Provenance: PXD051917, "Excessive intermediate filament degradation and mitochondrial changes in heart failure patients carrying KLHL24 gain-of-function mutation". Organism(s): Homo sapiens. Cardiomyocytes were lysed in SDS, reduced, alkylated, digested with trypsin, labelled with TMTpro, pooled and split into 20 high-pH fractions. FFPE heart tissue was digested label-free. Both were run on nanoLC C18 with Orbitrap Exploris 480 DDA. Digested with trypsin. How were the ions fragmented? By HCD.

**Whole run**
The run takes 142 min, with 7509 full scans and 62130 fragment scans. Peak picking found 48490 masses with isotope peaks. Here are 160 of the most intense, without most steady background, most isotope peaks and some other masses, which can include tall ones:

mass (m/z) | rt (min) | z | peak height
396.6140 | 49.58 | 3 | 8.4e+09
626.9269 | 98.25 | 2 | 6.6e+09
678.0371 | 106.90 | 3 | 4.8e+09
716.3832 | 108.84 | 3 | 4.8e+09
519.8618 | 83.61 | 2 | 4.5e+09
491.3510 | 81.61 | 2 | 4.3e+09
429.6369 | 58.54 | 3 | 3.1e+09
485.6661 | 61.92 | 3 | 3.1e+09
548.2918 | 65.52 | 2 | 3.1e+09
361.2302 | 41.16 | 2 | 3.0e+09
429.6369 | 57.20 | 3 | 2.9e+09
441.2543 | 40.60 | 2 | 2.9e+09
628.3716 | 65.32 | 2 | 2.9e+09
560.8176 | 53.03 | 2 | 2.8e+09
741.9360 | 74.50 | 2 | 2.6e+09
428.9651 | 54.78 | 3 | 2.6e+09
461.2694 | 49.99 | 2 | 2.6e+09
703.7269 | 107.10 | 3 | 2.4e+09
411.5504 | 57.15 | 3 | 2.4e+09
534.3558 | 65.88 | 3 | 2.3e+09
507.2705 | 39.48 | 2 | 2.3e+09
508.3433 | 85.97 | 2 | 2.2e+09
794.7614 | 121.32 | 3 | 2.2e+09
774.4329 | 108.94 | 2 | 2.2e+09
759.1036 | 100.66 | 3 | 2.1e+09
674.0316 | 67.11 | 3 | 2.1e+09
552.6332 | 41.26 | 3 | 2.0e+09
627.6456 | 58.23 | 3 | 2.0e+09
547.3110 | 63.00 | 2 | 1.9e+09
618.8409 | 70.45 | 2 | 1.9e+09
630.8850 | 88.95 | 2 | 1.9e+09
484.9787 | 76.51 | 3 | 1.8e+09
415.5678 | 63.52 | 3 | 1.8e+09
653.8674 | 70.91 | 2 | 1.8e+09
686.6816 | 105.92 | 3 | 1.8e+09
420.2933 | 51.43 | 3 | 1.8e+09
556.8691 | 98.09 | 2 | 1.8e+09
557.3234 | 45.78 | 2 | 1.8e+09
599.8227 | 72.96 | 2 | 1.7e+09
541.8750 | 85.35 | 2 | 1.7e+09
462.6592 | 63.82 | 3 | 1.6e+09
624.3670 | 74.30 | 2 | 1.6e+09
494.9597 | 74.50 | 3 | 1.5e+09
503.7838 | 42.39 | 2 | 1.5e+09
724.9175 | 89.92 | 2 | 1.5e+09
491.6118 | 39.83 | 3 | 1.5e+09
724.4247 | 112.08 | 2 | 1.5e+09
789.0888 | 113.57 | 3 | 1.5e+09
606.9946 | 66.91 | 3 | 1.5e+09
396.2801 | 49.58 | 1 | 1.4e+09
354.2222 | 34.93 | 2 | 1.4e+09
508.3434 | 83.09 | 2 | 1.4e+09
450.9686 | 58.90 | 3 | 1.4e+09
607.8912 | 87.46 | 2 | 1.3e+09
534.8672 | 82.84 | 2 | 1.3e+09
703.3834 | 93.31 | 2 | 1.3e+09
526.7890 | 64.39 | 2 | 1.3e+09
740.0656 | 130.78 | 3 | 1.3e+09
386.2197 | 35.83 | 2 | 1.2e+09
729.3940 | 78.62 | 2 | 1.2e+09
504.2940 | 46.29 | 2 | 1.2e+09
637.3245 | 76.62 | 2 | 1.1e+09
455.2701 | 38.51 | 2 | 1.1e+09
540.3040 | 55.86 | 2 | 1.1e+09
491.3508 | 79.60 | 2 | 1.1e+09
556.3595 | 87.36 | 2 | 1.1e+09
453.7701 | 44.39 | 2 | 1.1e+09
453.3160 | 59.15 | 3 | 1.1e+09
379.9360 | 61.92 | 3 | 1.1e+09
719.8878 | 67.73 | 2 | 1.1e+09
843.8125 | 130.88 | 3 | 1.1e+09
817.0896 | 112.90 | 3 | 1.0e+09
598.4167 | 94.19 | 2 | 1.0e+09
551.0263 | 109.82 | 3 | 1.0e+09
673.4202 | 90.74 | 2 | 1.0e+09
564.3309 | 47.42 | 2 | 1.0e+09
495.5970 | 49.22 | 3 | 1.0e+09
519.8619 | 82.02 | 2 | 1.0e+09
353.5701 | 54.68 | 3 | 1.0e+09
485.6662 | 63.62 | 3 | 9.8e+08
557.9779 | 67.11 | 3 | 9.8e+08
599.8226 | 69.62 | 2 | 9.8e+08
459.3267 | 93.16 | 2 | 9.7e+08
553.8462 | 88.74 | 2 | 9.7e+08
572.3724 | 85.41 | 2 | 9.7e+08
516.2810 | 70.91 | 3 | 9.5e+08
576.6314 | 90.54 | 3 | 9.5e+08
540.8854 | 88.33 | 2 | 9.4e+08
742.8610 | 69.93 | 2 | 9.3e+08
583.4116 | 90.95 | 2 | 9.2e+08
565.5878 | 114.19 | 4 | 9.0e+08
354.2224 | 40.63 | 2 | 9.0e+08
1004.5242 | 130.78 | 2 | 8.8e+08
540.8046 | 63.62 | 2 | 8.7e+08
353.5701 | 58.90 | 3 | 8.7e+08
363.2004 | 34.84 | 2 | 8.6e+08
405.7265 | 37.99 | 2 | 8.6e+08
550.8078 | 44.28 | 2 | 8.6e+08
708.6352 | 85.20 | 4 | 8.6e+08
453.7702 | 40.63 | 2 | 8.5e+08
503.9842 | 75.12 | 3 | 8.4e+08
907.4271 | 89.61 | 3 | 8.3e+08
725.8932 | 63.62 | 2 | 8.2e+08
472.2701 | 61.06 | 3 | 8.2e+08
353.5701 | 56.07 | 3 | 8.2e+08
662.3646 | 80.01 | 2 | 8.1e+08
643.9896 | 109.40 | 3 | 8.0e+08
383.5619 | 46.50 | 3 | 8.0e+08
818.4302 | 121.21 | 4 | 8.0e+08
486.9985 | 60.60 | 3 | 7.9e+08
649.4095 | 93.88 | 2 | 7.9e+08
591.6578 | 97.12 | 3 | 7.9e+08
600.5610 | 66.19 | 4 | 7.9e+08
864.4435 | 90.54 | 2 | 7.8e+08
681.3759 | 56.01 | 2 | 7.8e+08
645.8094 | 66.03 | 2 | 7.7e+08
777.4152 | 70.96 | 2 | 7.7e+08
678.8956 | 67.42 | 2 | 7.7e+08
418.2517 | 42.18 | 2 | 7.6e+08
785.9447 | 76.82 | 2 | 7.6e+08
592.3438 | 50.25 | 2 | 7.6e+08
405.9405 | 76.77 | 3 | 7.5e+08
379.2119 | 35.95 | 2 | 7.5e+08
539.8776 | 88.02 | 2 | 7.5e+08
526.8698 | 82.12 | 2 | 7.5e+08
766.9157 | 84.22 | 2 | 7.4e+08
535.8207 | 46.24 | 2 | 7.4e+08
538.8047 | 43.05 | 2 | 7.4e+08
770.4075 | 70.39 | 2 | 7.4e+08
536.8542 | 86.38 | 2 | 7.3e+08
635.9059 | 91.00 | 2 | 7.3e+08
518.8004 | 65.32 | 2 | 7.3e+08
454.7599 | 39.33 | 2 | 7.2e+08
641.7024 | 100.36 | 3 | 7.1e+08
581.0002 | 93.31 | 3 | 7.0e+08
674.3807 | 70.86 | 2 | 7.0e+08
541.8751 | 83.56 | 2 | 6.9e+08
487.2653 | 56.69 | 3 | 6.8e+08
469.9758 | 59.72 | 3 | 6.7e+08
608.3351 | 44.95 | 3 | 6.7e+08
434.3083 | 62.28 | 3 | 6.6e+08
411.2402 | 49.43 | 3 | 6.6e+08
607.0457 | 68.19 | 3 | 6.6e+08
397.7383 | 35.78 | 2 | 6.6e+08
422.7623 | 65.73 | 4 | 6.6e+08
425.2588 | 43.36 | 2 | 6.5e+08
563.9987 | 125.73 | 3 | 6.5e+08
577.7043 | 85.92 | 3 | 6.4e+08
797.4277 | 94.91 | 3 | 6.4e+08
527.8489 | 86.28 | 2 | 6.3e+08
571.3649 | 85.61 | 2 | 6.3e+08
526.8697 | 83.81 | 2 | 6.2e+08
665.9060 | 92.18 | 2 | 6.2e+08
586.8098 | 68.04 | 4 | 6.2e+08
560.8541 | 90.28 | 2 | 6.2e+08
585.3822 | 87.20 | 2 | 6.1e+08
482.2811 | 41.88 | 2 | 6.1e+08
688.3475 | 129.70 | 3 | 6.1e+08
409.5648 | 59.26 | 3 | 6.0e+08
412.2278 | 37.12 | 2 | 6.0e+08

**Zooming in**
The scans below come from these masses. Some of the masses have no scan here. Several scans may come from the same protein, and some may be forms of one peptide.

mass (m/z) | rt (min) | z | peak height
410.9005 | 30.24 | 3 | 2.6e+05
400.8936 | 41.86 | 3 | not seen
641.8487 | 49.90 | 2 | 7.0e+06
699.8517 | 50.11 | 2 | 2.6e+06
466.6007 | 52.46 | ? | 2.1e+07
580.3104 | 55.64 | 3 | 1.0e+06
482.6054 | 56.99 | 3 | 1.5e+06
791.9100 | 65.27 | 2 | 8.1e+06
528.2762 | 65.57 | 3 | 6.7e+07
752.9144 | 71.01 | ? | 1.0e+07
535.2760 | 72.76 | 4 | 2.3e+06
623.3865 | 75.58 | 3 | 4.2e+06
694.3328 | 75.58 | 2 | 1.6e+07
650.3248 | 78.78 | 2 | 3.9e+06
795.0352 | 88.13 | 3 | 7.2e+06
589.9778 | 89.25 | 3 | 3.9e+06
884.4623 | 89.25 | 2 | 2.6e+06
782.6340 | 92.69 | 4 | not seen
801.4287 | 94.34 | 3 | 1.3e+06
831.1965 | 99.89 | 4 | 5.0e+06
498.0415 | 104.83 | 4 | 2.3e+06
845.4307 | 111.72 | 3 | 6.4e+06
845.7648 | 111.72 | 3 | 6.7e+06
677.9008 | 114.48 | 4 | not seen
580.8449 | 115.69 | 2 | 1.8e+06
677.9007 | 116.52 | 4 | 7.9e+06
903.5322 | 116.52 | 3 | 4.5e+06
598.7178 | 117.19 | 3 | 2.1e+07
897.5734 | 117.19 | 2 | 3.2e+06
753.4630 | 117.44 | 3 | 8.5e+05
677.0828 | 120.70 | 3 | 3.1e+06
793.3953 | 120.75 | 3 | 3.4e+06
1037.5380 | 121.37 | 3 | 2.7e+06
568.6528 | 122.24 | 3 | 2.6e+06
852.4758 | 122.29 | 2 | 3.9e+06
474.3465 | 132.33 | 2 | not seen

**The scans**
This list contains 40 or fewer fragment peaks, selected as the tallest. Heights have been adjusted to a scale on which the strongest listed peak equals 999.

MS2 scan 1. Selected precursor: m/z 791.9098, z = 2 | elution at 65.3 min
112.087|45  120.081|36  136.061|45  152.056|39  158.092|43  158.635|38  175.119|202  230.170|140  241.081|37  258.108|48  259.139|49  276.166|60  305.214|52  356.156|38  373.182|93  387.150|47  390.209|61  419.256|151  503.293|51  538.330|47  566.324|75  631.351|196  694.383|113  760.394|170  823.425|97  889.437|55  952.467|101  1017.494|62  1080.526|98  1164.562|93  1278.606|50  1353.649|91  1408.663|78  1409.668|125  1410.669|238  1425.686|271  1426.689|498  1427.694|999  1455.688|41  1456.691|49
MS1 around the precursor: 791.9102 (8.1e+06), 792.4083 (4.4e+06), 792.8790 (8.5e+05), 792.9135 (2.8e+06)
Sequence: [TMTpro]-NFQEEQINTR (very strong)
Peaks accounted for: 112.087 is imm(R-NH3), 120.081 is imm(F), 158.092 is y1-NH3, 175.119 is y1, 259.139 is y2-NH3, 276.166 is y2, 305.214 is tag ion, 373.182 is y3-NH3, 387.150 is QEE internal, 390.209 is y3, 419.256 is b1, 503.293 is y4, 538.330 is a2, 566.324 is b2, 631.351 is y5, 694.383 is b3, 760.394 is y6, 823.425 is b4, 889.437 is y7, 952.467 is b5, 1017.494 is y8, 1080.526 is b6, 1164.562 is y9

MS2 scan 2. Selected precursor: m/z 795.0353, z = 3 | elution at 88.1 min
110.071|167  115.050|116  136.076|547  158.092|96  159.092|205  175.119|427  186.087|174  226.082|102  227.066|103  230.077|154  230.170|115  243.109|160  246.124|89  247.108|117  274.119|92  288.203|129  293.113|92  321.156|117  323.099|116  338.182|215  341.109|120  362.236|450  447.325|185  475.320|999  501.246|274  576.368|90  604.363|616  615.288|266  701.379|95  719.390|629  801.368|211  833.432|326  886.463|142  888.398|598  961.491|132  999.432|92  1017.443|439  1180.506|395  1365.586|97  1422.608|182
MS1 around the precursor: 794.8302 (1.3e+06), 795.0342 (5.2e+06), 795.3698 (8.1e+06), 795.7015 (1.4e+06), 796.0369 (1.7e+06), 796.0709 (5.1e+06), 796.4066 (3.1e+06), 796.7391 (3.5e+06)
Sequence: [TMTpro]-GLEDNQGGQYESWNYYR (very strong)
Peaks accounted for: 115.050 is GG internal, 136.076 is imm(Y), 158.092 is y1-NH3, 159.092 is imm(W), 175.119 is y1, 186.087 is QG internal, 230.077 is DN internal, 243.109 is NQ internal, 246.124 is SW-CO internal, 274.119 is SW internal, 293.113 is YE internal, 321.156 is y2-NH3, 338.182 is y2, 362.236 is b1, 447.325 is a2, 475.320 is b2, 501.246 is y3, 576.368 is a3, 604.363 is b3, 615.288 is y4, 701.379 is b4-H2O, 719.390 is b4, 801.368 is y5, 833.432 is b5, 888.398 is y6, 961.491 is b6, 999.432 is y7-H2O, 1017.443 is y7, 1180.506 is y8, 1365.586 is y10, 1422.608 is y11

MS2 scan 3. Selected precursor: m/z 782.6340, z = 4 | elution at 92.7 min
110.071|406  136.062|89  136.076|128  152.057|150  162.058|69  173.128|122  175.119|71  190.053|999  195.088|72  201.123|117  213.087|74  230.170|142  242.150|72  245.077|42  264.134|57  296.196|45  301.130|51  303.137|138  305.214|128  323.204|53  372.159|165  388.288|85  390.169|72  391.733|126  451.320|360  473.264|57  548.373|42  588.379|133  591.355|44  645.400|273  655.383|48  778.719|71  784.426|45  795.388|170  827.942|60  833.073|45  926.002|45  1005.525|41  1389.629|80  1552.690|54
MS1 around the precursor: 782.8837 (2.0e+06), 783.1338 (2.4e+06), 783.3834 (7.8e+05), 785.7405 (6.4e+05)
Sequence: [Acetyl]-M[Oxidation]LSLQYPDVYRDETAVQDYHGHK[TMTpro] (strong)
Peaks accounted for: 110.071 is imm(H), 136.076 is imm(Y), 162.058 is a1, 173.128 is LS-CO internal, 190.053 is b1, 195.088 is HG internal, 201.123 is LS internal, 213.087 is PD internal, 242.150 is LQ internal, 245.077 is DE internal, 301.130 is YH internal, 303.137 is b2, 305.214 is tag ion, 323.204 is y3 2+, 372.159 is b3-H2O, 390.169 is b3, 391.733 is y4 2+, 451.320 is y1, 473.264 is y5 2+, 588.379 is y2, 645.400 is y3, 778.719 is y17 3+, 833.073 is y18 3+

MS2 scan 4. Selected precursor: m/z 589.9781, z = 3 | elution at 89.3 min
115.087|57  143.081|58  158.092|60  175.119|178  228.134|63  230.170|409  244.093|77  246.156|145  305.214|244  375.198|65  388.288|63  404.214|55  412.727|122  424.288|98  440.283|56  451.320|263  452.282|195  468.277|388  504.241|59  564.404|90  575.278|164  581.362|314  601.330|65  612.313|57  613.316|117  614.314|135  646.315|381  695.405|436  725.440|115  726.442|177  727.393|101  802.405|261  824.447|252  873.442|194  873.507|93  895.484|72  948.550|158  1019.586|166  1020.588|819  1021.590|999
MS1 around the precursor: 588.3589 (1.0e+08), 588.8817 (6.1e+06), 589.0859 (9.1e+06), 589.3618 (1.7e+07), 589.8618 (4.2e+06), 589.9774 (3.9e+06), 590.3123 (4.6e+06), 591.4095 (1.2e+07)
Sequence: [TMTpro]-YLNEAAGVAAEEAR (very strong)
Peaks accounted for: 158.092 is y1-NH3, 175.119 is y1, 228.134 is AGV internal, 246.156 is y2, 305.214 is tag ion, 375.198 is y3, 440.283 is a1, 468.277 is b1, 504.241 is y4, 575.278 is y5, 581.362 is b2, 646.315 is y6, 695.405 is b3, 802.405 is y8, 824.447 is b4, 873.442 is y9, 895.484 is b5

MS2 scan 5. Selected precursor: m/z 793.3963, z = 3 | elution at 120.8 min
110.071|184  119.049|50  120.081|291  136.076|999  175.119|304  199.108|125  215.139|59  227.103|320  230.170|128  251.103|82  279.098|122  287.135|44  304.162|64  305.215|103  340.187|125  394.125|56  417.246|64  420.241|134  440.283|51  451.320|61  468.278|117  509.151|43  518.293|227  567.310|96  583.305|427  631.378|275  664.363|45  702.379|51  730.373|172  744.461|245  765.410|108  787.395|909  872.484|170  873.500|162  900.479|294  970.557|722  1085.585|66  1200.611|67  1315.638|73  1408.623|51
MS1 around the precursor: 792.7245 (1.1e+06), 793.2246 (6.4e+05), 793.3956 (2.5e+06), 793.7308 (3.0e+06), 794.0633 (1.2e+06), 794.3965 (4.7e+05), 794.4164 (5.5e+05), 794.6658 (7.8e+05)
Sequence: [TMTpro]-YDFGIYDDDPEIITLER (very strong)
Peaks accounted for: 120.081 is imm(F), 136.076 is imm(Y), 175.119 is y1, 199.108 is PE-CO internal, 215.139 is IT internal, 227.103 is PE internal, 251.103 is YD-CO internal, 279.098 is YD internal, 287.135 is y2-NH3, 304.162 is y2, 305.215 is tag ion, 340.187 is PEI internal, 394.125 is YDD internal, 417.246 is y3, 440.283 is a1, 468.278 is b1, 509.151 is YDDD internal, 518.293 is y4, 583.305 is b2, 631.378 is y5, 702.379 is a3, 730.373 is b3, 744.461 is y6, 787.395 is b4, 872.484 is a5, 873.500 is y7, 900.479 is b5, 970.557 is y8, 1085.585 is y9, 1200.611 is y10, 1315.638 is y11, 1408.623 is b9

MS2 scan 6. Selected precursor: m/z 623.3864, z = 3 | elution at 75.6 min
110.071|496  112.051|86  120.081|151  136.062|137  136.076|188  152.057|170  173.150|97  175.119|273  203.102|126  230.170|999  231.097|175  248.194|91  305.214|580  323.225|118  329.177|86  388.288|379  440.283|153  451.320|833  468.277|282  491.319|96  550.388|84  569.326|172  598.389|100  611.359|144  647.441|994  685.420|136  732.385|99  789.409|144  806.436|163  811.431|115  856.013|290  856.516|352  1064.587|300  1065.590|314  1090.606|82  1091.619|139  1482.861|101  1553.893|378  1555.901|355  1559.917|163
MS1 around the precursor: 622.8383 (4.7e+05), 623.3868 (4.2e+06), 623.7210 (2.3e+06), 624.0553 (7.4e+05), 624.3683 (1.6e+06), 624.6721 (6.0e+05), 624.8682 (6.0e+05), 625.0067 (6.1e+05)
Sequence: [TMTpro]-YTYGK[TMTpro]PVK[TMTpro] (very strong)
Peaks accounted for: 136.076 is imm(Y), 305.214 is tag ion, 440.283 is a1, 451.320 is y1, 468.277 is b1, 550.388 is y2, 569.326 is b2, 611.359 is b5 2+, 647.441 is y3, 732.385 is b3, 789.409 is b4

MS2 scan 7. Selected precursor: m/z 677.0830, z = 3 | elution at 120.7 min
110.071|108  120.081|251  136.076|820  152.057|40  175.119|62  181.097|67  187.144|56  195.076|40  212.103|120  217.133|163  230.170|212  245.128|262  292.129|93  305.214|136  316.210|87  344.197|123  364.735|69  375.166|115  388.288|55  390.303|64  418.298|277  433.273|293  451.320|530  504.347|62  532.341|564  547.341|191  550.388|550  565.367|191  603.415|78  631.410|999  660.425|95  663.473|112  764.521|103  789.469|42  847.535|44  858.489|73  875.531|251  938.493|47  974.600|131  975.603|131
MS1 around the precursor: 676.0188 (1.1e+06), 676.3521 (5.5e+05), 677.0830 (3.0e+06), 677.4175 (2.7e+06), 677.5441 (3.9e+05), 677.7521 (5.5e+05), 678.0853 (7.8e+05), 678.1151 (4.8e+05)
Sequence: [TMTpro]-QVVPFVYQTIVK[TMTpro] (very strong)
Peaks accounted for: 120.081 is imm(F), 136.076 is imm(Y), 217.133 is PF-CO internal, 245.128 is PF internal, 292.129 is YQ internal, 305.214 is tag ion, 344.197 is VPF internal, 433.273 is b1, 451.320 is y1, 504.347 is a2, 532.341 is b2, 550.388 is y2, 603.415 is a3, 631.410 is b3, 663.473 is y3, 764.521 is y4, 847.535 is a5, 875.531 is b5, 974.600 is b6, 975.603 is b6 isotope

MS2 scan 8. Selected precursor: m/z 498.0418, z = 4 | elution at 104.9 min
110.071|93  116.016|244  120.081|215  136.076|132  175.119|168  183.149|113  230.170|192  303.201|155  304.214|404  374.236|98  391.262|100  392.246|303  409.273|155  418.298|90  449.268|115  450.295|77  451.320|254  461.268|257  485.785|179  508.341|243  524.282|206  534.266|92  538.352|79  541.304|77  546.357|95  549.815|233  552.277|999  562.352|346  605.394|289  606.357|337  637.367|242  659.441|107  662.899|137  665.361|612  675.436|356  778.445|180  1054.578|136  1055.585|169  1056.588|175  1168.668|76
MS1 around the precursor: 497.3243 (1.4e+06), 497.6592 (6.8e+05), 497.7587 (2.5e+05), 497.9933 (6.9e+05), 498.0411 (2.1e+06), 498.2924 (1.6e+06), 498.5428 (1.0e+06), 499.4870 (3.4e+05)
Sequence: [TMTpro]-SC[Carbamidomethyl]LLLQFTDK[TMTpro]R (very strong)
Peaks accounted for: 120.081 is imm(F), 175.119 is y1, 304.214 is y2 2+, 392.246 is b1, 485.785 is y5 2+, 524.282 is a2, 534.266 is b2-H2O, 541.304 is y6-NH3 2+, 549.815 is y6 2+, 552.277 is b2, 606.357 is y7 2+, 637.367 is a3, 662.899 is y8 2+, 665.361 is b3, 778.445 is b4

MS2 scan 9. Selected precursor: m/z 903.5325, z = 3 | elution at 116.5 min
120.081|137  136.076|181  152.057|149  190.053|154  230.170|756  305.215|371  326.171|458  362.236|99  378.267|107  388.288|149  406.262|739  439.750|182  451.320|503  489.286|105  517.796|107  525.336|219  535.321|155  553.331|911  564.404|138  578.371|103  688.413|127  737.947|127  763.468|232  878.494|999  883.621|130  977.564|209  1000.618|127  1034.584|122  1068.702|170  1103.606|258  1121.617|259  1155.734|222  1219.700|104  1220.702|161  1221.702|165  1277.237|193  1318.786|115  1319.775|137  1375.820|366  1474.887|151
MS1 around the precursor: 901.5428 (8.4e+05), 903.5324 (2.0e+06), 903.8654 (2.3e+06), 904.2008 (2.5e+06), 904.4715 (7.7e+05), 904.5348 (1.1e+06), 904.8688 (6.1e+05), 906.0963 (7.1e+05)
Sequence: [TMTpro]-TFPLDVGSIVGYSGQK[TMTpro]K[TMTpro] (very strong)
Peaks accounted for: 120.081 is imm(F), 136.076 is imm(Y), 305.215 is tag ion, 326.171 is PLD internal, 378.267 is a1, 406.262 is b1, 451.320 is y1, 525.336 is a2, 535.321 is b2-H2O, 553.331 is b2, 578.371 is y5 2+, 688.413 is y7 2+, 737.947 is y8 2+, 763.468 is b4, 878.494 is b5, 883.621 is y2, 977.564 is b6, 1034.584 is b7, 1068.702 is y4, 1103.606 is b8-H2O, 1121.617 is b8, 1155.734 is y5, 1318.786 is y6, 1375.820 is y7, 1474.887 is y8

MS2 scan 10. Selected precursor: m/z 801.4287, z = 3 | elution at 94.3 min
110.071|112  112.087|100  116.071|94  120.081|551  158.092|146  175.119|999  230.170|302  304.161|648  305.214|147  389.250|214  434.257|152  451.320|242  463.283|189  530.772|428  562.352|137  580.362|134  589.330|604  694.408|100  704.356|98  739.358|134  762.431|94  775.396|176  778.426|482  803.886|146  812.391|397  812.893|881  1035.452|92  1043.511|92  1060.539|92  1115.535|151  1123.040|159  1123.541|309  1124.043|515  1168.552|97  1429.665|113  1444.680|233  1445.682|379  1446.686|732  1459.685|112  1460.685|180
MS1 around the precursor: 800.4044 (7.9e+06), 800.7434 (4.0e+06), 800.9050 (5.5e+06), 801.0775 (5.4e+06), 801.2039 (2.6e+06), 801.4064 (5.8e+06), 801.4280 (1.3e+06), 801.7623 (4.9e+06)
Sequence: [TMTpro]-QLSEENANLQEYVEK[TMTpro] (weak); or [TMTpro]-SAGTSSRNPASRPPASGRGER (very weak)
Peaks accounted for, taking the likeliest candidate: 305.214 is tag ion, 451.320 is y1, 562.352 is y2-H2O, 580.362 is y2, 762.431 is b4

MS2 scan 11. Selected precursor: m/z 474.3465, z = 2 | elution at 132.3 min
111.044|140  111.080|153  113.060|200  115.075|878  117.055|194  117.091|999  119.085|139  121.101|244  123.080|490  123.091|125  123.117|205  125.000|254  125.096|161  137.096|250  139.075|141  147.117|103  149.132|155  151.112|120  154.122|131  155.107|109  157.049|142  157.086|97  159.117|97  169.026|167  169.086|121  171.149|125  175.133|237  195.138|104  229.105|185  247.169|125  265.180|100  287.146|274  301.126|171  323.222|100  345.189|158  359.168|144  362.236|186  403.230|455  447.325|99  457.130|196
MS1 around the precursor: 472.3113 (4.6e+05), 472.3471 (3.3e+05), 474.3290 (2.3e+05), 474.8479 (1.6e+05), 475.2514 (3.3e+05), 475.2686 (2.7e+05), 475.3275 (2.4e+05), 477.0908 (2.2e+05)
Sequence: no peptide assigned

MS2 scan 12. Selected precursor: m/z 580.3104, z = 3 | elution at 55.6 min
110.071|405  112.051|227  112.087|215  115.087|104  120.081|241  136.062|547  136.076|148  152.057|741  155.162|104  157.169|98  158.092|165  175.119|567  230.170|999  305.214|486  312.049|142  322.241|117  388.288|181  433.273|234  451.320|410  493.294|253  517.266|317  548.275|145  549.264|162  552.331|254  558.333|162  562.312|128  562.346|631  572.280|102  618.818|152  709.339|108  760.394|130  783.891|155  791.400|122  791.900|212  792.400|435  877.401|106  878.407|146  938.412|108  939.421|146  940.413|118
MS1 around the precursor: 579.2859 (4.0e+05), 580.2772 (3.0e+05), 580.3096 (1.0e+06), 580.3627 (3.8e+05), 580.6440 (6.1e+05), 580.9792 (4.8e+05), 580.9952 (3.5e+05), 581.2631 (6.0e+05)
Sequence: [TMTpro]-RNFQEEQINTR (strong)
Peaks accounted for: 112.087 is imm(R-NH3), 120.081 is imm(F), 158.092 is y1-NH3, 175.119 is y1, 305.214 is tag ion, 558.333 is b2-NH3, 618.818 is b7 2+, 760.394 is y6

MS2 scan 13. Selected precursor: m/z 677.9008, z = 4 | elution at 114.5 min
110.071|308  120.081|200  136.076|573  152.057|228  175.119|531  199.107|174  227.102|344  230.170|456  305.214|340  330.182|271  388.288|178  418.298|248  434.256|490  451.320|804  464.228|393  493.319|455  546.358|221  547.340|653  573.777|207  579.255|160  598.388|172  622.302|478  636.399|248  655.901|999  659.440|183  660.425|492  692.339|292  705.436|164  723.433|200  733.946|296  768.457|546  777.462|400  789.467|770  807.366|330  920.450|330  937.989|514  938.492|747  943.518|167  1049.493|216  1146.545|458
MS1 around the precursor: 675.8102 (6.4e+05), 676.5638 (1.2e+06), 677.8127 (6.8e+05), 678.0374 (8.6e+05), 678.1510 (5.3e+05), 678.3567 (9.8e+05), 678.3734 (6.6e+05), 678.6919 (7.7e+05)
Sequence: [TMTpro]-K[TMTpro]TFPLDVGSIVGYSGQK[TMTpro] (very strong)
Peaks accounted for: 120.081 is imm(F), 136.076 is imm(Y), 305.214 is tag ion, 451.320 is y1, 493.319 is b3 2+, 598.388 is b5 2+, 636.399 is y3, 655.901 is b6 2+, 705.436 is b7 2+, 723.433 is y4, 733.946 is b8 2+, 768.457 is b9-H2O 2+, 777.462 is b9 2+, 943.518 is y6

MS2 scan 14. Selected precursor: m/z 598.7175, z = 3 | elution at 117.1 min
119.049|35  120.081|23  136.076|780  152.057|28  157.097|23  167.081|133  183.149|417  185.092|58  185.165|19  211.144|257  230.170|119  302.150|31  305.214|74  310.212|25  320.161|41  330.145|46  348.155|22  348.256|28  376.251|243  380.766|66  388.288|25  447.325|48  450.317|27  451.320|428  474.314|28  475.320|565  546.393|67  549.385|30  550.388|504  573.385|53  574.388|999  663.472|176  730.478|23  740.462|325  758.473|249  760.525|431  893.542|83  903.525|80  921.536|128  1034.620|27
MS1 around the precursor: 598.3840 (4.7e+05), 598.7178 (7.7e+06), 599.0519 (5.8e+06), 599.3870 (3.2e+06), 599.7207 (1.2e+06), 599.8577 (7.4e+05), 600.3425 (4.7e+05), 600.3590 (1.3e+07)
Sequence: [TMTpro]-AVVPSYIPLVK[TMTpro] (very strong)
Peaks accounted for: 136.076 is imm(Y), 157.097 is PS-CO internal, 167.081 is PS-H2O internal, 183.149 is IP-CO internal, 185.092 is PS internal, 211.144 is IP internal, 305.214 is tag ion, 310.212 is PLV internal, 330.145 is PSY-H2O internal, 348.155 is PSY internal, 348.256 is a1, 376.251 is b1, 380.766 is y4 2+, 447.325 is a2, 451.320 is y1, 475.320 is b2, 546.393 is a3, 550.388 is y2, 574.388 is b3, 663.472 is y3, 730.478 is a5, 740.462 is b5-H2O, 758.473 is b5, 760.525 is y4, 893.542 is a6, 903.525 is b6-H2O, 921.536 is b6, 1034.620 is b7

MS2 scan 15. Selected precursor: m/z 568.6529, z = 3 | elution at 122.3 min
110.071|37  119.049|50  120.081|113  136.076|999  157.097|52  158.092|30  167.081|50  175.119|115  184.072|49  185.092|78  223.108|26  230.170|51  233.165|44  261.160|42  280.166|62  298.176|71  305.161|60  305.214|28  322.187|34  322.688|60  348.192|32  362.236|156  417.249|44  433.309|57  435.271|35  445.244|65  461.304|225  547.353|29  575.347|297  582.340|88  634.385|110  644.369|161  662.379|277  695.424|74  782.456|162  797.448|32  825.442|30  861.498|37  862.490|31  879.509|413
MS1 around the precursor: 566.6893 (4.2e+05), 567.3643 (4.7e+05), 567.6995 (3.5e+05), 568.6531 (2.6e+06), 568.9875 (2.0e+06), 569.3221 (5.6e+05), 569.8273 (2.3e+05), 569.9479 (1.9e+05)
Sequence: [TMTpro]-GVNSYPSLFIFR (very strong)
Peaks accounted for: 120.081 is imm(F), 136.076 is imm(Y), 157.097 is PS-CO internal, 158.092 is y1-NH3, 167.081 is PS-H2O internal, 175.119 is y1, 185.092 is PS internal, 233.165 is LF-CO internal, 261.160 is LF internal, 280.166 is PSL-H2O internal, 298.176 is PSL internal, 305.161 is y2-NH3, 305.214 is tag ion, 322.187 is y2, 348.192 is SLF internal, 362.236 is b1, 433.309 is a2, 435.271 is y3, 445.244 is PSLF internal, 461.304 is b2, 547.353 is a3, 575.347 is b3, 582.340 is y4, 634.385 is a4, 644.369 is b4-H2O, 662.379 is b4, 695.424 is y5, 782.456 is y6, 797.448 is a5, 825.442 is b5, 861.498 is y7-H2O, 862.490 is y7-NH3, 879.509 is y7

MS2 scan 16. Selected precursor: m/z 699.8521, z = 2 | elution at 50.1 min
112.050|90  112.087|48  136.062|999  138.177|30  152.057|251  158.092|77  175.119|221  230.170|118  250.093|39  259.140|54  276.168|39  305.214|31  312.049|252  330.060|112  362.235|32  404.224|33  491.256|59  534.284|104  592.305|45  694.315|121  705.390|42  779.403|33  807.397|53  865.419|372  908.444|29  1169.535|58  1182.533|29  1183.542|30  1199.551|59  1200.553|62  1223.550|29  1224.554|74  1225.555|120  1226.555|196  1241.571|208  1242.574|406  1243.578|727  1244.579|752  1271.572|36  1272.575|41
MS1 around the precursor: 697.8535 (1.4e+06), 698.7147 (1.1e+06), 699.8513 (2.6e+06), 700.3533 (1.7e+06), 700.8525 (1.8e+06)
Sequence: [TMTpro]-GGDC[Carbamidomethyl]LTSQTR (very strong)
Peaks accounted for: 112.087 is imm(R-NH3), 158.092 is y1-NH3, 175.119 is y1, 259.140 is y2-NH3, 276.168 is y2, 305.214 is tag ion, 362.235 is b1, 404.224 is y3, 491.256 is y4, 534.284 is b3, 592.305 is y5, 694.315 is b4, 705.390 is y6, 779.403 is a5, 807.397 is b5, 865.419 is y7, 908.444 is b6

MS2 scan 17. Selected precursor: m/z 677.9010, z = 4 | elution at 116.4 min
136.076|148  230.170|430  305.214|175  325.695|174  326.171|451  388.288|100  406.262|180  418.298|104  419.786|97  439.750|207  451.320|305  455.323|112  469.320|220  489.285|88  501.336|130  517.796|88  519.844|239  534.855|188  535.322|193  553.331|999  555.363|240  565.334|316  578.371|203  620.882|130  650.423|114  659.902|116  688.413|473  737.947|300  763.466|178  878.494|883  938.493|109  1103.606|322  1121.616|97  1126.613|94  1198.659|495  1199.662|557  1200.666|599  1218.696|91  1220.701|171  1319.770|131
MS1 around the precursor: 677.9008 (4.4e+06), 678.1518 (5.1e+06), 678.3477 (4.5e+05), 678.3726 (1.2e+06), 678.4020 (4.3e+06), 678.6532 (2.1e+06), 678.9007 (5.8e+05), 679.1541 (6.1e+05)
Same neutral mass as scan 9, in a different charge state and at about the same time. Recurring here: scan 9's b2, b4, b5, b8, y1, y5 2+, y7 2+ and y8 2+.
Sequence: [TMTpro]-TFPLDVGSIVGYSGQK[TMTpro]K[TMTpro] (very strong)
Peaks accounted for: 136.076 is imm(Y), 305.214 is tag ion, 326.171 is PLD internal, 406.262 is b1, 451.320 is y1, 534.855 is y4 2+, 535.322 is b2-H2O, 553.331 is b2, 578.371 is y5 2+, 659.902 is y6 2+, 688.413 is y7 2+, 737.947 is y8 2+, 763.466 is b4, 878.494 is b5, 1103.606 is b8-H2O, 1121.616 is b8

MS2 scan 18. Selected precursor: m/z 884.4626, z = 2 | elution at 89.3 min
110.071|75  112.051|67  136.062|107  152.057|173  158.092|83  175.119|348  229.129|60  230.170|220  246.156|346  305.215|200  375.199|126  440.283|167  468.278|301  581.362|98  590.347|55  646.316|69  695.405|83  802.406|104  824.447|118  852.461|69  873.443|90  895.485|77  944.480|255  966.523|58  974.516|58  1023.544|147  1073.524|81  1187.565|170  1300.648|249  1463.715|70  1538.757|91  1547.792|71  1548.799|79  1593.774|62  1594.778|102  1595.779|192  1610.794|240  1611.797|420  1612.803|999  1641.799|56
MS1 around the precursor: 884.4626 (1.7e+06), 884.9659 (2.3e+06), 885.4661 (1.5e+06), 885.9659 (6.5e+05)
The same neutral mass as scan 4, in a different charge state and at about the same time. The peaks in common include that scan's b4, b5, y1, y2, y3, y6, y8 and y9.
Sequence: [TMTpro]-YLNEAAGVAAEEAR (very strong)
Peaks accounted for: 158.092 is y1-NH3, 175.119 is y1, 229.129 is y2-NH3, 246.156 is y2, 305.215 is tag ion, 375.199 is y3, 440.283 is a1, 468.278 is b1, 581.362 is b2, 646.316 is y6, 695.405 is b3, 802.406 is y8, 824.447 is b4, 873.443 is y9, 895.485 is b5, 944.480 is y10, 966.523 is b6, 1023.544 is b7, 1073.524 is y11, 1187.565 is y12, 1300.648 is y13

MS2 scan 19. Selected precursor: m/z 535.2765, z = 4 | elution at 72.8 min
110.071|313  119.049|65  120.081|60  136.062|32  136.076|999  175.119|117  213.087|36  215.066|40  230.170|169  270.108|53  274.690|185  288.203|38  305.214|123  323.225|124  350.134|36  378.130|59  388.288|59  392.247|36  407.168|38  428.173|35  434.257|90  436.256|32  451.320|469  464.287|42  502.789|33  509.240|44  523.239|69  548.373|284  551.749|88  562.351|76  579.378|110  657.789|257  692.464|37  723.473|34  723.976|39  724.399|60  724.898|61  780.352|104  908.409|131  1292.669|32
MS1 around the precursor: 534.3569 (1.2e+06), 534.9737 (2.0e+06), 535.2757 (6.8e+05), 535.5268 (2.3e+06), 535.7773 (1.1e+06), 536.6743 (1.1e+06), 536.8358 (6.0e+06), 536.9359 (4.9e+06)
Sequence: [TMTpro]-EAC[Carbamidomethyl]DQHGPDLYPK[TMTpro] (very strong)
Peaks accounted for: 110.071 is imm(H), 136.076 is imm(Y), 213.087 is PD internal, 270.108 is GPD internal, 274.690 is y2 2+, 305.214 is tag ion, 407.168 is HGPD internal, 434.257 is b1, 451.320 is y1, 523.239 is b6 2+, 548.373 is y2, 551.749 is b7 2+, 657.789 is b9 2+, 780.352 is b4, 908.409 is b5

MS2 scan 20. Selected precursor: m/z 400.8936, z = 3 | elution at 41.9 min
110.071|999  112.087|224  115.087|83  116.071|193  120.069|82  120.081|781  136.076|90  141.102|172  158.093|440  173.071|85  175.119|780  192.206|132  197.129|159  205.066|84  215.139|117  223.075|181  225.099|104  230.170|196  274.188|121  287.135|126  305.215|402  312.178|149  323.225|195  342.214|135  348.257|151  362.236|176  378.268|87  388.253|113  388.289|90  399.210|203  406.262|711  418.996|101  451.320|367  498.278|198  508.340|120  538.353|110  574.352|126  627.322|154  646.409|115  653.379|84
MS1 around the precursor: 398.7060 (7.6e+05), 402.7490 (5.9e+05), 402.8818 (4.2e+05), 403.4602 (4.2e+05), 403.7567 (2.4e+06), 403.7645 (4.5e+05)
Sequence: [TMTpro]-TPAEVSHR (very strong)
Peaks accounted for: 110.071 is imm(H), 112.087 is imm(R-NH3), 158.093 is y1-NH3, 175.119 is y1, 225.099 is SH internal, 305.215 is tag ion, 312.178 is y2, 378.268 is a1, 399.210 is y3, 406.262 is b1, 498.278 is y4, 574.352 is b3, 627.322 is y5

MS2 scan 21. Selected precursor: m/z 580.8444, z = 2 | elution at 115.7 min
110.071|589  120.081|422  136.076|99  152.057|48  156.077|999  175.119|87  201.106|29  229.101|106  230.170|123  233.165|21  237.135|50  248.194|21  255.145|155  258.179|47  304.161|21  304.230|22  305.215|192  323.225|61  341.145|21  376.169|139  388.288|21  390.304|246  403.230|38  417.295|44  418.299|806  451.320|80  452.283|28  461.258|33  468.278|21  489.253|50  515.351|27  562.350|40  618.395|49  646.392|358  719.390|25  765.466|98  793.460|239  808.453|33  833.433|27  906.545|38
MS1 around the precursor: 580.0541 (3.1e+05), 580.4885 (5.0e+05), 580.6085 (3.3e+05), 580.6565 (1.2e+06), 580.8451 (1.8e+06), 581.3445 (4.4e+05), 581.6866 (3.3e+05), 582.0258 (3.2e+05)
Sequence: [TMTpro]-IPMFIVH (very strong)
Peaks accounted for: 110.071 is imm(H), 120.081 is imm(F), 156.077 is y1, 201.106 is PM-CO internal, 229.101 is PM internal, 237.135 is y2-H2O, 255.145 is y2, 305.215 is tag ion, 376.169 is PMF internal, 390.304 is a1, 418.299 is b1, 489.253 is PMFI internal, 515.351 is b2, 618.395 is a3, 646.392 is b3, 765.466 is a4, 793.460 is b4, 906.545 is b5

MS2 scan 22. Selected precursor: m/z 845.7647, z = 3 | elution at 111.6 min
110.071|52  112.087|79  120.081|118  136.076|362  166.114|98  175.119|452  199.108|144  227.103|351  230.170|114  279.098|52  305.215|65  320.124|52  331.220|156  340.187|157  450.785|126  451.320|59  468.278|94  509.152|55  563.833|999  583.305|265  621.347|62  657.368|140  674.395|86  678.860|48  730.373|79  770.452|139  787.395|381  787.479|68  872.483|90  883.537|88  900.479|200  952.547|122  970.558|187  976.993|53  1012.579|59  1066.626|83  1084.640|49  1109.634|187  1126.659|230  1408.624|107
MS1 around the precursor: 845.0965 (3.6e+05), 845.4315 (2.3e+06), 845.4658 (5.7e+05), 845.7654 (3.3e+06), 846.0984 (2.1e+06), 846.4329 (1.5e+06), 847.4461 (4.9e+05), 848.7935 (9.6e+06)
Sequence: [TMTpro]-YDFGIYDDDPEIITLERR via the M+1 peak (very strong)
Peaks accounted for: 112.087 is imm(R-NH3), 120.081 is imm(F), 136.076 is imm(Y), 166.114 is y2 2+, 175.119 is y1, 199.108 is PE-CO internal, 227.103 is PE internal, 279.098 is YD internal, 305.215 is tag ion, 320.124 is DFG internal, 331.220 is y2, 340.187 is PEI internal, 450.785 is y7 2+, 468.278 is b1, 509.152 is YDDD internal, 563.833 is y9 2+, 583.305 is b2, 621.347 is y10 2+, 657.368 is y5-NH3, 674.395 is y5, 678.860 is y11 2+, 730.373 is b3, 770.452 is y6-NH3, 787.395 is b4, 787.479 is y6, 872.483 is a5, 883.537 is y7-NH3, 900.479 is b5, 1012.579 is y8-NH3, 1109.634 is y9-NH3, 1126.659 is y9, 1408.624 is b9

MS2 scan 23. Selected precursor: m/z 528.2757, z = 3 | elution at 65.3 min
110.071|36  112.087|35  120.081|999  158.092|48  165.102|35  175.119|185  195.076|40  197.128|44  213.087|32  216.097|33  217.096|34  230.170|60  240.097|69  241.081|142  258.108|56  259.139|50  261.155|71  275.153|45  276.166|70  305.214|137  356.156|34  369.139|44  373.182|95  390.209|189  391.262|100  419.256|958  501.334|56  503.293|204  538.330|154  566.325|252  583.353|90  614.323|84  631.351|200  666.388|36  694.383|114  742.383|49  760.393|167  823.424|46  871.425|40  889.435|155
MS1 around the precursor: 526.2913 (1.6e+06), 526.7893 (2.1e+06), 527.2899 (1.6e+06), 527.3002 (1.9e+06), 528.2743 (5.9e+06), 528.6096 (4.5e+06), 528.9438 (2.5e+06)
Same neutral mass as scan 1, at another charge and at about the same time. The peaks in common include that scan's b4, y1, y2, y3, y4, y5, y6 and y7.
Sequence: [TMTpro]-NFQEEQINTR (very strong)
Peaks accounted for: 112.087 is imm(R-NH3), 120.081 is imm(F), 158.092 is y1-NH3, 175.119 is y1, 216.097 is NT internal, 240.097 is QE-H2O internal, 258.108 is QE internal, 259.139 is y2-NH3, 276.166 is y2, 305.214 is tag ion, 373.182 is y3-NH3, 390.209 is y3, 391.262 is a1, 419.256 is b1, 503.293 is y4, 538.330 is a2, 566.325 is b2, 614.323 is y5-NH3, 631.351 is y5, 666.388 is a3, 694.383 is b3, 742.383 is y6-H2O, 760.393 is y6, 823.424 is b4, 871.425 is y7-H2O, 889.435 is y7

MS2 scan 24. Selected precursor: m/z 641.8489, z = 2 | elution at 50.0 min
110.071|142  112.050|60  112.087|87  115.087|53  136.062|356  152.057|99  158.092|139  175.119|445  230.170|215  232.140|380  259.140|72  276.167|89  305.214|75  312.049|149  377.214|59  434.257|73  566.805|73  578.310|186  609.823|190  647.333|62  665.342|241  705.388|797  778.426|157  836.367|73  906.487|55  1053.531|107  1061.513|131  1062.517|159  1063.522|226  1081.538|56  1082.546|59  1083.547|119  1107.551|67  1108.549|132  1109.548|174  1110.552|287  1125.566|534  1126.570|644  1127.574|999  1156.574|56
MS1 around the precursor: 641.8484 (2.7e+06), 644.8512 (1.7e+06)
Sequence: [TMTpro]-GTDSLQTTR (very strong)
Peaks accounted for: 112.087 is imm(R-NH3), 158.092 is y1-NH3, 175.119 is y1, 259.140 is y2-NH3, 276.167 is y2, 305.214 is tag ion, 377.214 is y3, 578.310 is b3, 647.333 is b4-H2O, 665.342 is b4, 705.388 is y6, 778.426 is b5, 906.487 is b6

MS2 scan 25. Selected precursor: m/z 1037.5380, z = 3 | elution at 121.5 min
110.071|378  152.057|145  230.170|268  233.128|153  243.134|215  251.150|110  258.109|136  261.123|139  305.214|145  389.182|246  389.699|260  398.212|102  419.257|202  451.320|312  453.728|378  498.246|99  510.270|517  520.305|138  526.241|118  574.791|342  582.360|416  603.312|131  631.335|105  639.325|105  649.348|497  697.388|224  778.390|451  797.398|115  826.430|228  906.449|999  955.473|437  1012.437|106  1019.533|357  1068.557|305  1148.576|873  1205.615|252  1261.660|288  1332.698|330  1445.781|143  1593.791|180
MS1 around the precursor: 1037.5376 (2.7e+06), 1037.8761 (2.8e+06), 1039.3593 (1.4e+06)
Sequence: [TMTpro]-NTEEQLEIALAPYQHLEEDMK[TMTpro] via the M+1 peak (very strong)
Peaks accounted for: 110.071 is imm(H), 233.128 is PY-CO internal, 243.134 is LE internal, 251.150 is HL internal, 258.109 is EQ internal, 261.123 is PY internal, 305.214 is tag ion, 389.182 is PYQ internal, 419.257 is b1, 451.320 is y1, 520.305 is b2, 526.241 is PYQH internal, 582.360 is y2, 603.312 is y7 2+, 631.335 is b3-H2O, 639.325 is PYQHL internal, 649.348 is b3, 697.388 is y3, 778.390 is b4, 797.398 is y10 2+, 826.430 is y4, 906.449 is b5, 955.473 is y5, 1019.533 is b6, 1068.557 is y6, 1148.576 is b7, 1205.615 is y7, 1261.660 is b8, 1332.698 is b9, 1445.781 is b10, 1593.791 is y10

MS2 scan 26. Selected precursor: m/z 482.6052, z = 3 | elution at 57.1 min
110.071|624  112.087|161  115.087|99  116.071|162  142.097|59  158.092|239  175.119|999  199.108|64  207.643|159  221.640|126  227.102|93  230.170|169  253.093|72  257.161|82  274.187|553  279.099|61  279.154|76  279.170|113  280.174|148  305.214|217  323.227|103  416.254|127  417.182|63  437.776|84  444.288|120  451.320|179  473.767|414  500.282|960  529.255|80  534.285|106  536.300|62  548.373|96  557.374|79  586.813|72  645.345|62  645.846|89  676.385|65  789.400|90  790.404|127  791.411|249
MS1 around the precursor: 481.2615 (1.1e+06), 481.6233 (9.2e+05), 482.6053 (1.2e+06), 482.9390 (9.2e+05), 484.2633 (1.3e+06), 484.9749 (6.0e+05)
Sequence: [TMTpro]-RLAADDPEVR (very strong)
Peaks accounted for: 112.087 is imm(R-NH3), 158.092 is y1-NH3, 175.119 is y1, 199.108 is PE-CO internal, 227.102 is PE internal, 257.161 is y2-NH3, 274.187 is y2, 305.214 is tag ion, 416.254 is b5 2+, 473.767 is b6 2+, 500.282 is y4, 557.374 is b2-NH3, 586.813 is b8 2+

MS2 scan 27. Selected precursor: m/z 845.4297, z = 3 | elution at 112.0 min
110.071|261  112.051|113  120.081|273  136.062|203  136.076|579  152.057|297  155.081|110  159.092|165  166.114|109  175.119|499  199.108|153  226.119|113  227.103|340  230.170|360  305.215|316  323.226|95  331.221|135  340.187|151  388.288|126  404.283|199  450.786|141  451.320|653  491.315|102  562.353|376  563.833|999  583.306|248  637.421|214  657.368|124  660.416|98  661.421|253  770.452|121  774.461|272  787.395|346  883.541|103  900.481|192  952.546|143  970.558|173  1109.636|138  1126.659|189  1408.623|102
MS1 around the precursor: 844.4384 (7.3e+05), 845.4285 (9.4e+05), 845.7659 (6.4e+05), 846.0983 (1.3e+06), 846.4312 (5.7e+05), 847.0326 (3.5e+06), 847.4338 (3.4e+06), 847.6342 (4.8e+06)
Against scan 5, the neutral mass is about 156.10 Da heavier. Shared peaks include that scan's b2, b4, b5, b9 and y1. Moved by the same mass: that scan's y8 to 1126.659 (y9 here).
Sequence: [TMTpro]-YDFGIYDDDPEIITLERR (strong)
Peaks accounted for: 120.081 is imm(F), 136.076 is imm(Y), 166.114 is y2 2+, 175.119 is y1, 199.108 is PE-CO internal, 227.103 is PE internal, 305.215 is tag ion, 331.221 is y2, 340.187 is PEI internal, 450.786 is y7 2+, 563.833 is y9 2+, 583.306 is b2, 657.368 is y5-NH3, 770.452 is y6-NH3, 787.395 is b4, 883.541 is y7-NH3, 900.481 is b5, 1109.636 is y9-NH3, 1126.659 is y9, 1408.623 is b9

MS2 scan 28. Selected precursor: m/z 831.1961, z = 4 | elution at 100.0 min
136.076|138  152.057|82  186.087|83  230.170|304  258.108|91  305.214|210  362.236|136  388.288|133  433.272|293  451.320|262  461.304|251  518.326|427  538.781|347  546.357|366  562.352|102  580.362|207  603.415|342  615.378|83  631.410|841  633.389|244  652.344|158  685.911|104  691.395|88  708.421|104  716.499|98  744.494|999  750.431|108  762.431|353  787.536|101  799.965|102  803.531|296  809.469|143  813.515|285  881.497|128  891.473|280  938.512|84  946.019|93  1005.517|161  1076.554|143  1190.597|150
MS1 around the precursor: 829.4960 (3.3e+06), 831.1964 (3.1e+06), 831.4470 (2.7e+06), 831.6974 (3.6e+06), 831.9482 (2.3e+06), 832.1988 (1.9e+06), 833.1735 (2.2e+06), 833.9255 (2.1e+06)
Sequence: [TMTpro]-QLSEENANLQEYVEK[TMTpro]ETQEK[TMTpro] (very strong)
Peaks accounted for: 136.076 is imm(Y), 186.087 is NA internal, 258.108 is QE internal, 305.214 is tag ion, 433.272 is b1, 451.320 is y1, 546.357 is b2, 562.352 is y2-H2O, 580.362 is y2, 615.378 is b3-H2O, 633.389 is b3, 685.911 is y6 2+, 691.395 is y3-NH3, 708.421 is y3, 750.431 is y7 2+, 762.431 is b4, 799.965 is y8 2+, 809.469 is y4, 881.497 is y9 2+, 891.473 is b5, 938.512 is y5, 946.019 is y10 2+, 1005.517 is b6, 1076.554 is b7, 1190.597 is b8

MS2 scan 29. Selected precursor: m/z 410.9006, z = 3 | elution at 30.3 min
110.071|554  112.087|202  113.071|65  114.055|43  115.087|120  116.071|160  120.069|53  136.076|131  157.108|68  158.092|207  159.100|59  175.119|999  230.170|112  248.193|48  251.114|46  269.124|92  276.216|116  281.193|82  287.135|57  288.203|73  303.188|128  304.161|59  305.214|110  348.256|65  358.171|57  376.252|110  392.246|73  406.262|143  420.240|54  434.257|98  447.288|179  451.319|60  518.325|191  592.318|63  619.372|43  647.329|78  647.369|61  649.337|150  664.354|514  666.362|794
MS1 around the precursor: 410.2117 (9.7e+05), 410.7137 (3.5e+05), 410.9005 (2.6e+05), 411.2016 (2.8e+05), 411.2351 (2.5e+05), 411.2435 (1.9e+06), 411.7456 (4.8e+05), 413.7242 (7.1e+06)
Sequence: [TMTpro]-TRHDEIR (very weak)
Peaks accounted for: 110.071 is imm(H), 112.087 is imm(R-NH3), 157.108 is y1-H2O, 158.092 is y1-NH3, 175.119 is y1, 288.203 is y2, 305.214 is tag ion, 406.262 is b1

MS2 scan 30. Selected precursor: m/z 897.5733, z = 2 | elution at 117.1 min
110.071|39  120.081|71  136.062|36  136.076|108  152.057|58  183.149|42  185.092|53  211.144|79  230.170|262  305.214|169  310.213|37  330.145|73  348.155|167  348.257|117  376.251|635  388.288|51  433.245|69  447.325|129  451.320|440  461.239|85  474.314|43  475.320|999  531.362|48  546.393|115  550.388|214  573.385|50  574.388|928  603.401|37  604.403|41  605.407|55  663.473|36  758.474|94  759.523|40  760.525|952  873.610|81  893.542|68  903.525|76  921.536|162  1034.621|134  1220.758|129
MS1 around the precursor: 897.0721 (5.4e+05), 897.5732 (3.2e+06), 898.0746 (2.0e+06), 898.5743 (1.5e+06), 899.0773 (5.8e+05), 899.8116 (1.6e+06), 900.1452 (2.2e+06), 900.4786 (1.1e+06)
Same neutral mass as scan 14, in a different charge state and at about the same time. The peaks in common include scan 14's b3, b5, b6, b7, y1, y2, y3 and y4.
Sequence: [TMTpro]-AVVPSYIPLVK[TMTpro] (very strong)
Peaks accounted for: 136.076 is imm(Y), 183.149 is IP-CO internal, 185.092 is PS internal, 211.144 is IP internal, 305.214 is tag ion, 310.213 is PLV internal, 330.145 is PSY-H2O internal, 348.155 is PSY internal, 348.257 is a1, 376.251 is b1, 447.325 is a2, 451.320 is y1, 461.239 is PSYI internal, 475.320 is b2, 546.393 is a3, 550.388 is y2, 574.388 is b3, 663.473 is y3, 758.474 is b5, 760.525 is y4, 873.610 is y5, 893.542 is a6, 903.525 is b6-H2O, 921.536 is b6, 1034.621 is b7, 1220.758 is y8

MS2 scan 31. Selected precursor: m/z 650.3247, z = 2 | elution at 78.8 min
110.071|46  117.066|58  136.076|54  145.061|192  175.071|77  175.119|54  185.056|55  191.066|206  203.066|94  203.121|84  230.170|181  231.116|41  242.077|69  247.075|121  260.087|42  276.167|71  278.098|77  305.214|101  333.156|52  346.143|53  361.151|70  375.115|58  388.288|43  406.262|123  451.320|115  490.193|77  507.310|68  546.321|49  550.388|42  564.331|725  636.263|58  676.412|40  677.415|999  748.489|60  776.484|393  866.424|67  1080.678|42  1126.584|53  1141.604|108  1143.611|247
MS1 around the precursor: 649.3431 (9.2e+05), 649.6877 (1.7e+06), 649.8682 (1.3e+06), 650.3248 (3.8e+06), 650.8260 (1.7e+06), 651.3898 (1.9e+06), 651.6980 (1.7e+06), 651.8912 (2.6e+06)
Sequence: [TMTpro]-TTGIVMDSGD (very strong)
Peaks accounted for: 117.066 is SG-CO internal, 145.061 is SG internal, 175.071 is DS-CO internal, 185.056 is DS-H2O internal, 191.066 is y2, 203.066 is DS internal, 203.121 is VM-CO internal, 231.116 is VM internal, 247.075 is MD internal, 260.087 is y3-H2O, 278.098 is y3, 305.214 is tag ion, 346.143 is VMD internal, 375.115 is y4-H2O, 406.262 is b1, 507.310 is b2, 546.321 is b3-H2O, 564.331 is b3, 677.415 is b4, 748.489 is a5, 776.484 is b5

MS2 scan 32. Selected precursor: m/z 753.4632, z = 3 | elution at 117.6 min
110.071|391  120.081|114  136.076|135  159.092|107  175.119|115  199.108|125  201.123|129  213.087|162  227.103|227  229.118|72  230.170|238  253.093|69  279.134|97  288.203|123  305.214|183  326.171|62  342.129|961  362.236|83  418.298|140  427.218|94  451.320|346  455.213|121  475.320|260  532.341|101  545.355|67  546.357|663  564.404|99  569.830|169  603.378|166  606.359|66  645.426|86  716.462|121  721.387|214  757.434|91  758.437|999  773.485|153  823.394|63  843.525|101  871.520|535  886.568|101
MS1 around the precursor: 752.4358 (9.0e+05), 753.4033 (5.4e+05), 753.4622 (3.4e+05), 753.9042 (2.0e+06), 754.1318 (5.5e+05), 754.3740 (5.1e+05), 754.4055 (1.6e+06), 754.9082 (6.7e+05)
Sequence: [TMTpro]-NILQLHDLTTGALLK[TMTpro] (very strong)
Peaks accounted for: 110.071 is imm(H), 305.214 is tag ion, 451.320 is y1, 532.341 is b2, 564.404 is y2, 569.830 is b7 2+, 645.426 is b3, 773.485 is b4, 886.568 is b5

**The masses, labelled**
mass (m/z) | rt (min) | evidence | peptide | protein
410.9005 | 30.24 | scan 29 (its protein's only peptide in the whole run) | [TMTpro]-TRHDEIR (only a guess) | PTTG1IP, if the peptide is right (rests on one peptide)
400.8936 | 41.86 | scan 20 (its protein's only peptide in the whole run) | [TMTpro]-TPAEVSHR | GON4L (rests on one peptide)
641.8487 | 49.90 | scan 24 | [TMTpro]-GTDSLQTTR | MTUS2
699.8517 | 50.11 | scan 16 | [TMTpro]-GGDC[Carbamidomethyl]LTSQTR | DNAJC10
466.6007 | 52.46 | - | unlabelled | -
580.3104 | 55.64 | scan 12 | [TMTpro]-RNFQEEQINTR | DNAJC10
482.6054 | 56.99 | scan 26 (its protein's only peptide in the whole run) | [TMTpro]-RLAADDPEVR | EFNA1 (rests on one peptide)
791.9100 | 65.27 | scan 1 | [TMTpro]-NFQEEQINTR | DNAJC10
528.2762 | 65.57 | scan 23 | [TMTpro]-NFQEEQINTR | DNAJC10
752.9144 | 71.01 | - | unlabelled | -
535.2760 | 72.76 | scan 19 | [TMTpro]-EAC[Carbamidomethyl]DQHGPDLYPK[TMTpro] | CPOX
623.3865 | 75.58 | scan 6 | [TMTpro]-YTYGK[TMTpro]PVK[TMTpro] | CD109
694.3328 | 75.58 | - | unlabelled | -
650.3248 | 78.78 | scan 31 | [TMTpro]-TTGIVMDSGD | ACTG1 (or a close relative)
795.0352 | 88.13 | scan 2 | [TMTpro]-GLEDNQGGQYESWNYYR | DNAJC10
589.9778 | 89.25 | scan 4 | [TMTpro]-YLNEAAGVAAEEAR | XRN1
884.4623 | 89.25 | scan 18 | [TMTpro]-YLNEAAGVAAEEAR | XRN1
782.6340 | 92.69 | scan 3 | [Acetyl]-M[Oxidation]LSLQYPDVYRDETAVQDYHGHK[TMTpro] | PREP
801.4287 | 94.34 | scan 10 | [TMTpro]-QLSEENANLQEYVEK[TMTpro] (uncertain) | MTUS2, if the peptide is right
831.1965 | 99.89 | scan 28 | [TMTpro]-QLSEENANLQEYVEK[TMTpro]ETQEK[TMTpro] | MTUS2
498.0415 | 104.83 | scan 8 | [TMTpro]-SC[Carbamidomethyl]LLLQFTDK[TMTpro]R | RAB2A (or a close relative)
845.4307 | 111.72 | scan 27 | [TMTpro]-YDFGIYDDDPEIITLERR | DNAJC10
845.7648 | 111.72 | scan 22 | [TMTpro]-YDFGIYDDDPEIITLERR via the M+1 peak | DNAJC10
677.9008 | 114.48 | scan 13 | [TMTpro]-K[TMTpro]TFPLDVGSIVGYSGQK[TMTpro] | PREP
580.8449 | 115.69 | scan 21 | [TMTpro]-IPMFIVH | PREP
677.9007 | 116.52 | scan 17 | [TMTpro]-TFPLDVGSIVGYSGQK[TMTpro]K[TMTpro] | PREP
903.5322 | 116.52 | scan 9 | [TMTpro]-TFPLDVGSIVGYSGQK[TMTpro]K[TMTpro] | PREP
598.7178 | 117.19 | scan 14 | [TMTpro]-AVVPSYIPLVK[TMTpro] | CPOX
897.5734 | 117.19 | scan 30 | [TMTpro]-AVVPSYIPLVK[TMTpro] | CPOX
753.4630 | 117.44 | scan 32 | [TMTpro]-NILQLHDLTTGALLK[TMTpro] | PREP
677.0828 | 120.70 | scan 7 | [TMTpro]-QVVPFVYQTIVK[TMTpro] | XRN1
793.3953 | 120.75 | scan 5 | [TMTpro]-YDFGIYDDDPEIITLER | DNAJC10
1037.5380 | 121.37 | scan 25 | [TMTpro]-NTEEQLEIALAPYQHLEEDMK[TMTpro] via the M+1 peak | MTUS2
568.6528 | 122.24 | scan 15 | [TMTpro]-GVNSYPSLFIFR | DNAJC10
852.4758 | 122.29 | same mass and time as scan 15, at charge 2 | [TMTpro]-GVNSYPSLFIFR | DNAJC10
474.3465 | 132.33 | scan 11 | unlabelled | -

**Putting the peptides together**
- Scans 1, 2, 5, 12, 15, 16, 22, 23 and 27: 7 peptides of DnaJ homolog subfamily C member 10 (DNAJC10, Q8IXB1). These scans cover residues 103-137, 197-208, 267-276 and 756-766 of its 793 residues.
- Scans 3, 9, 13, 17, 21 and 32: 5 peptides of Prolyl endopeptidase (PREP, P48147). These scans cover residues 1-23, 359-390 and 450-456 of its 710 residues.
- Scans 4, 7 and 18: 2 peptides of 5'-3' exoribonuclease 1 (XRN1, Q8IZH2). These scans cover residues 369-382 and 823-834 of its 1706 residues.
- Scans 14, 19 and 30: 2 peptides of Oxygen-dependent coproporphyrinogen-III oxidase, mitochondrial (CPOX, P36551). These scans cover residues 302-314 and 360-370 of its 454 residues.
- Scans 24, 25 and 28: 3 peptides of Microtubule-associated tumor suppressor candidate 2 (MTUS2, Q5JR59). These scans cover residues 117-125, 1220-1240 and 1300-1319 of its 1369 residues. Scan 10 may belong here too.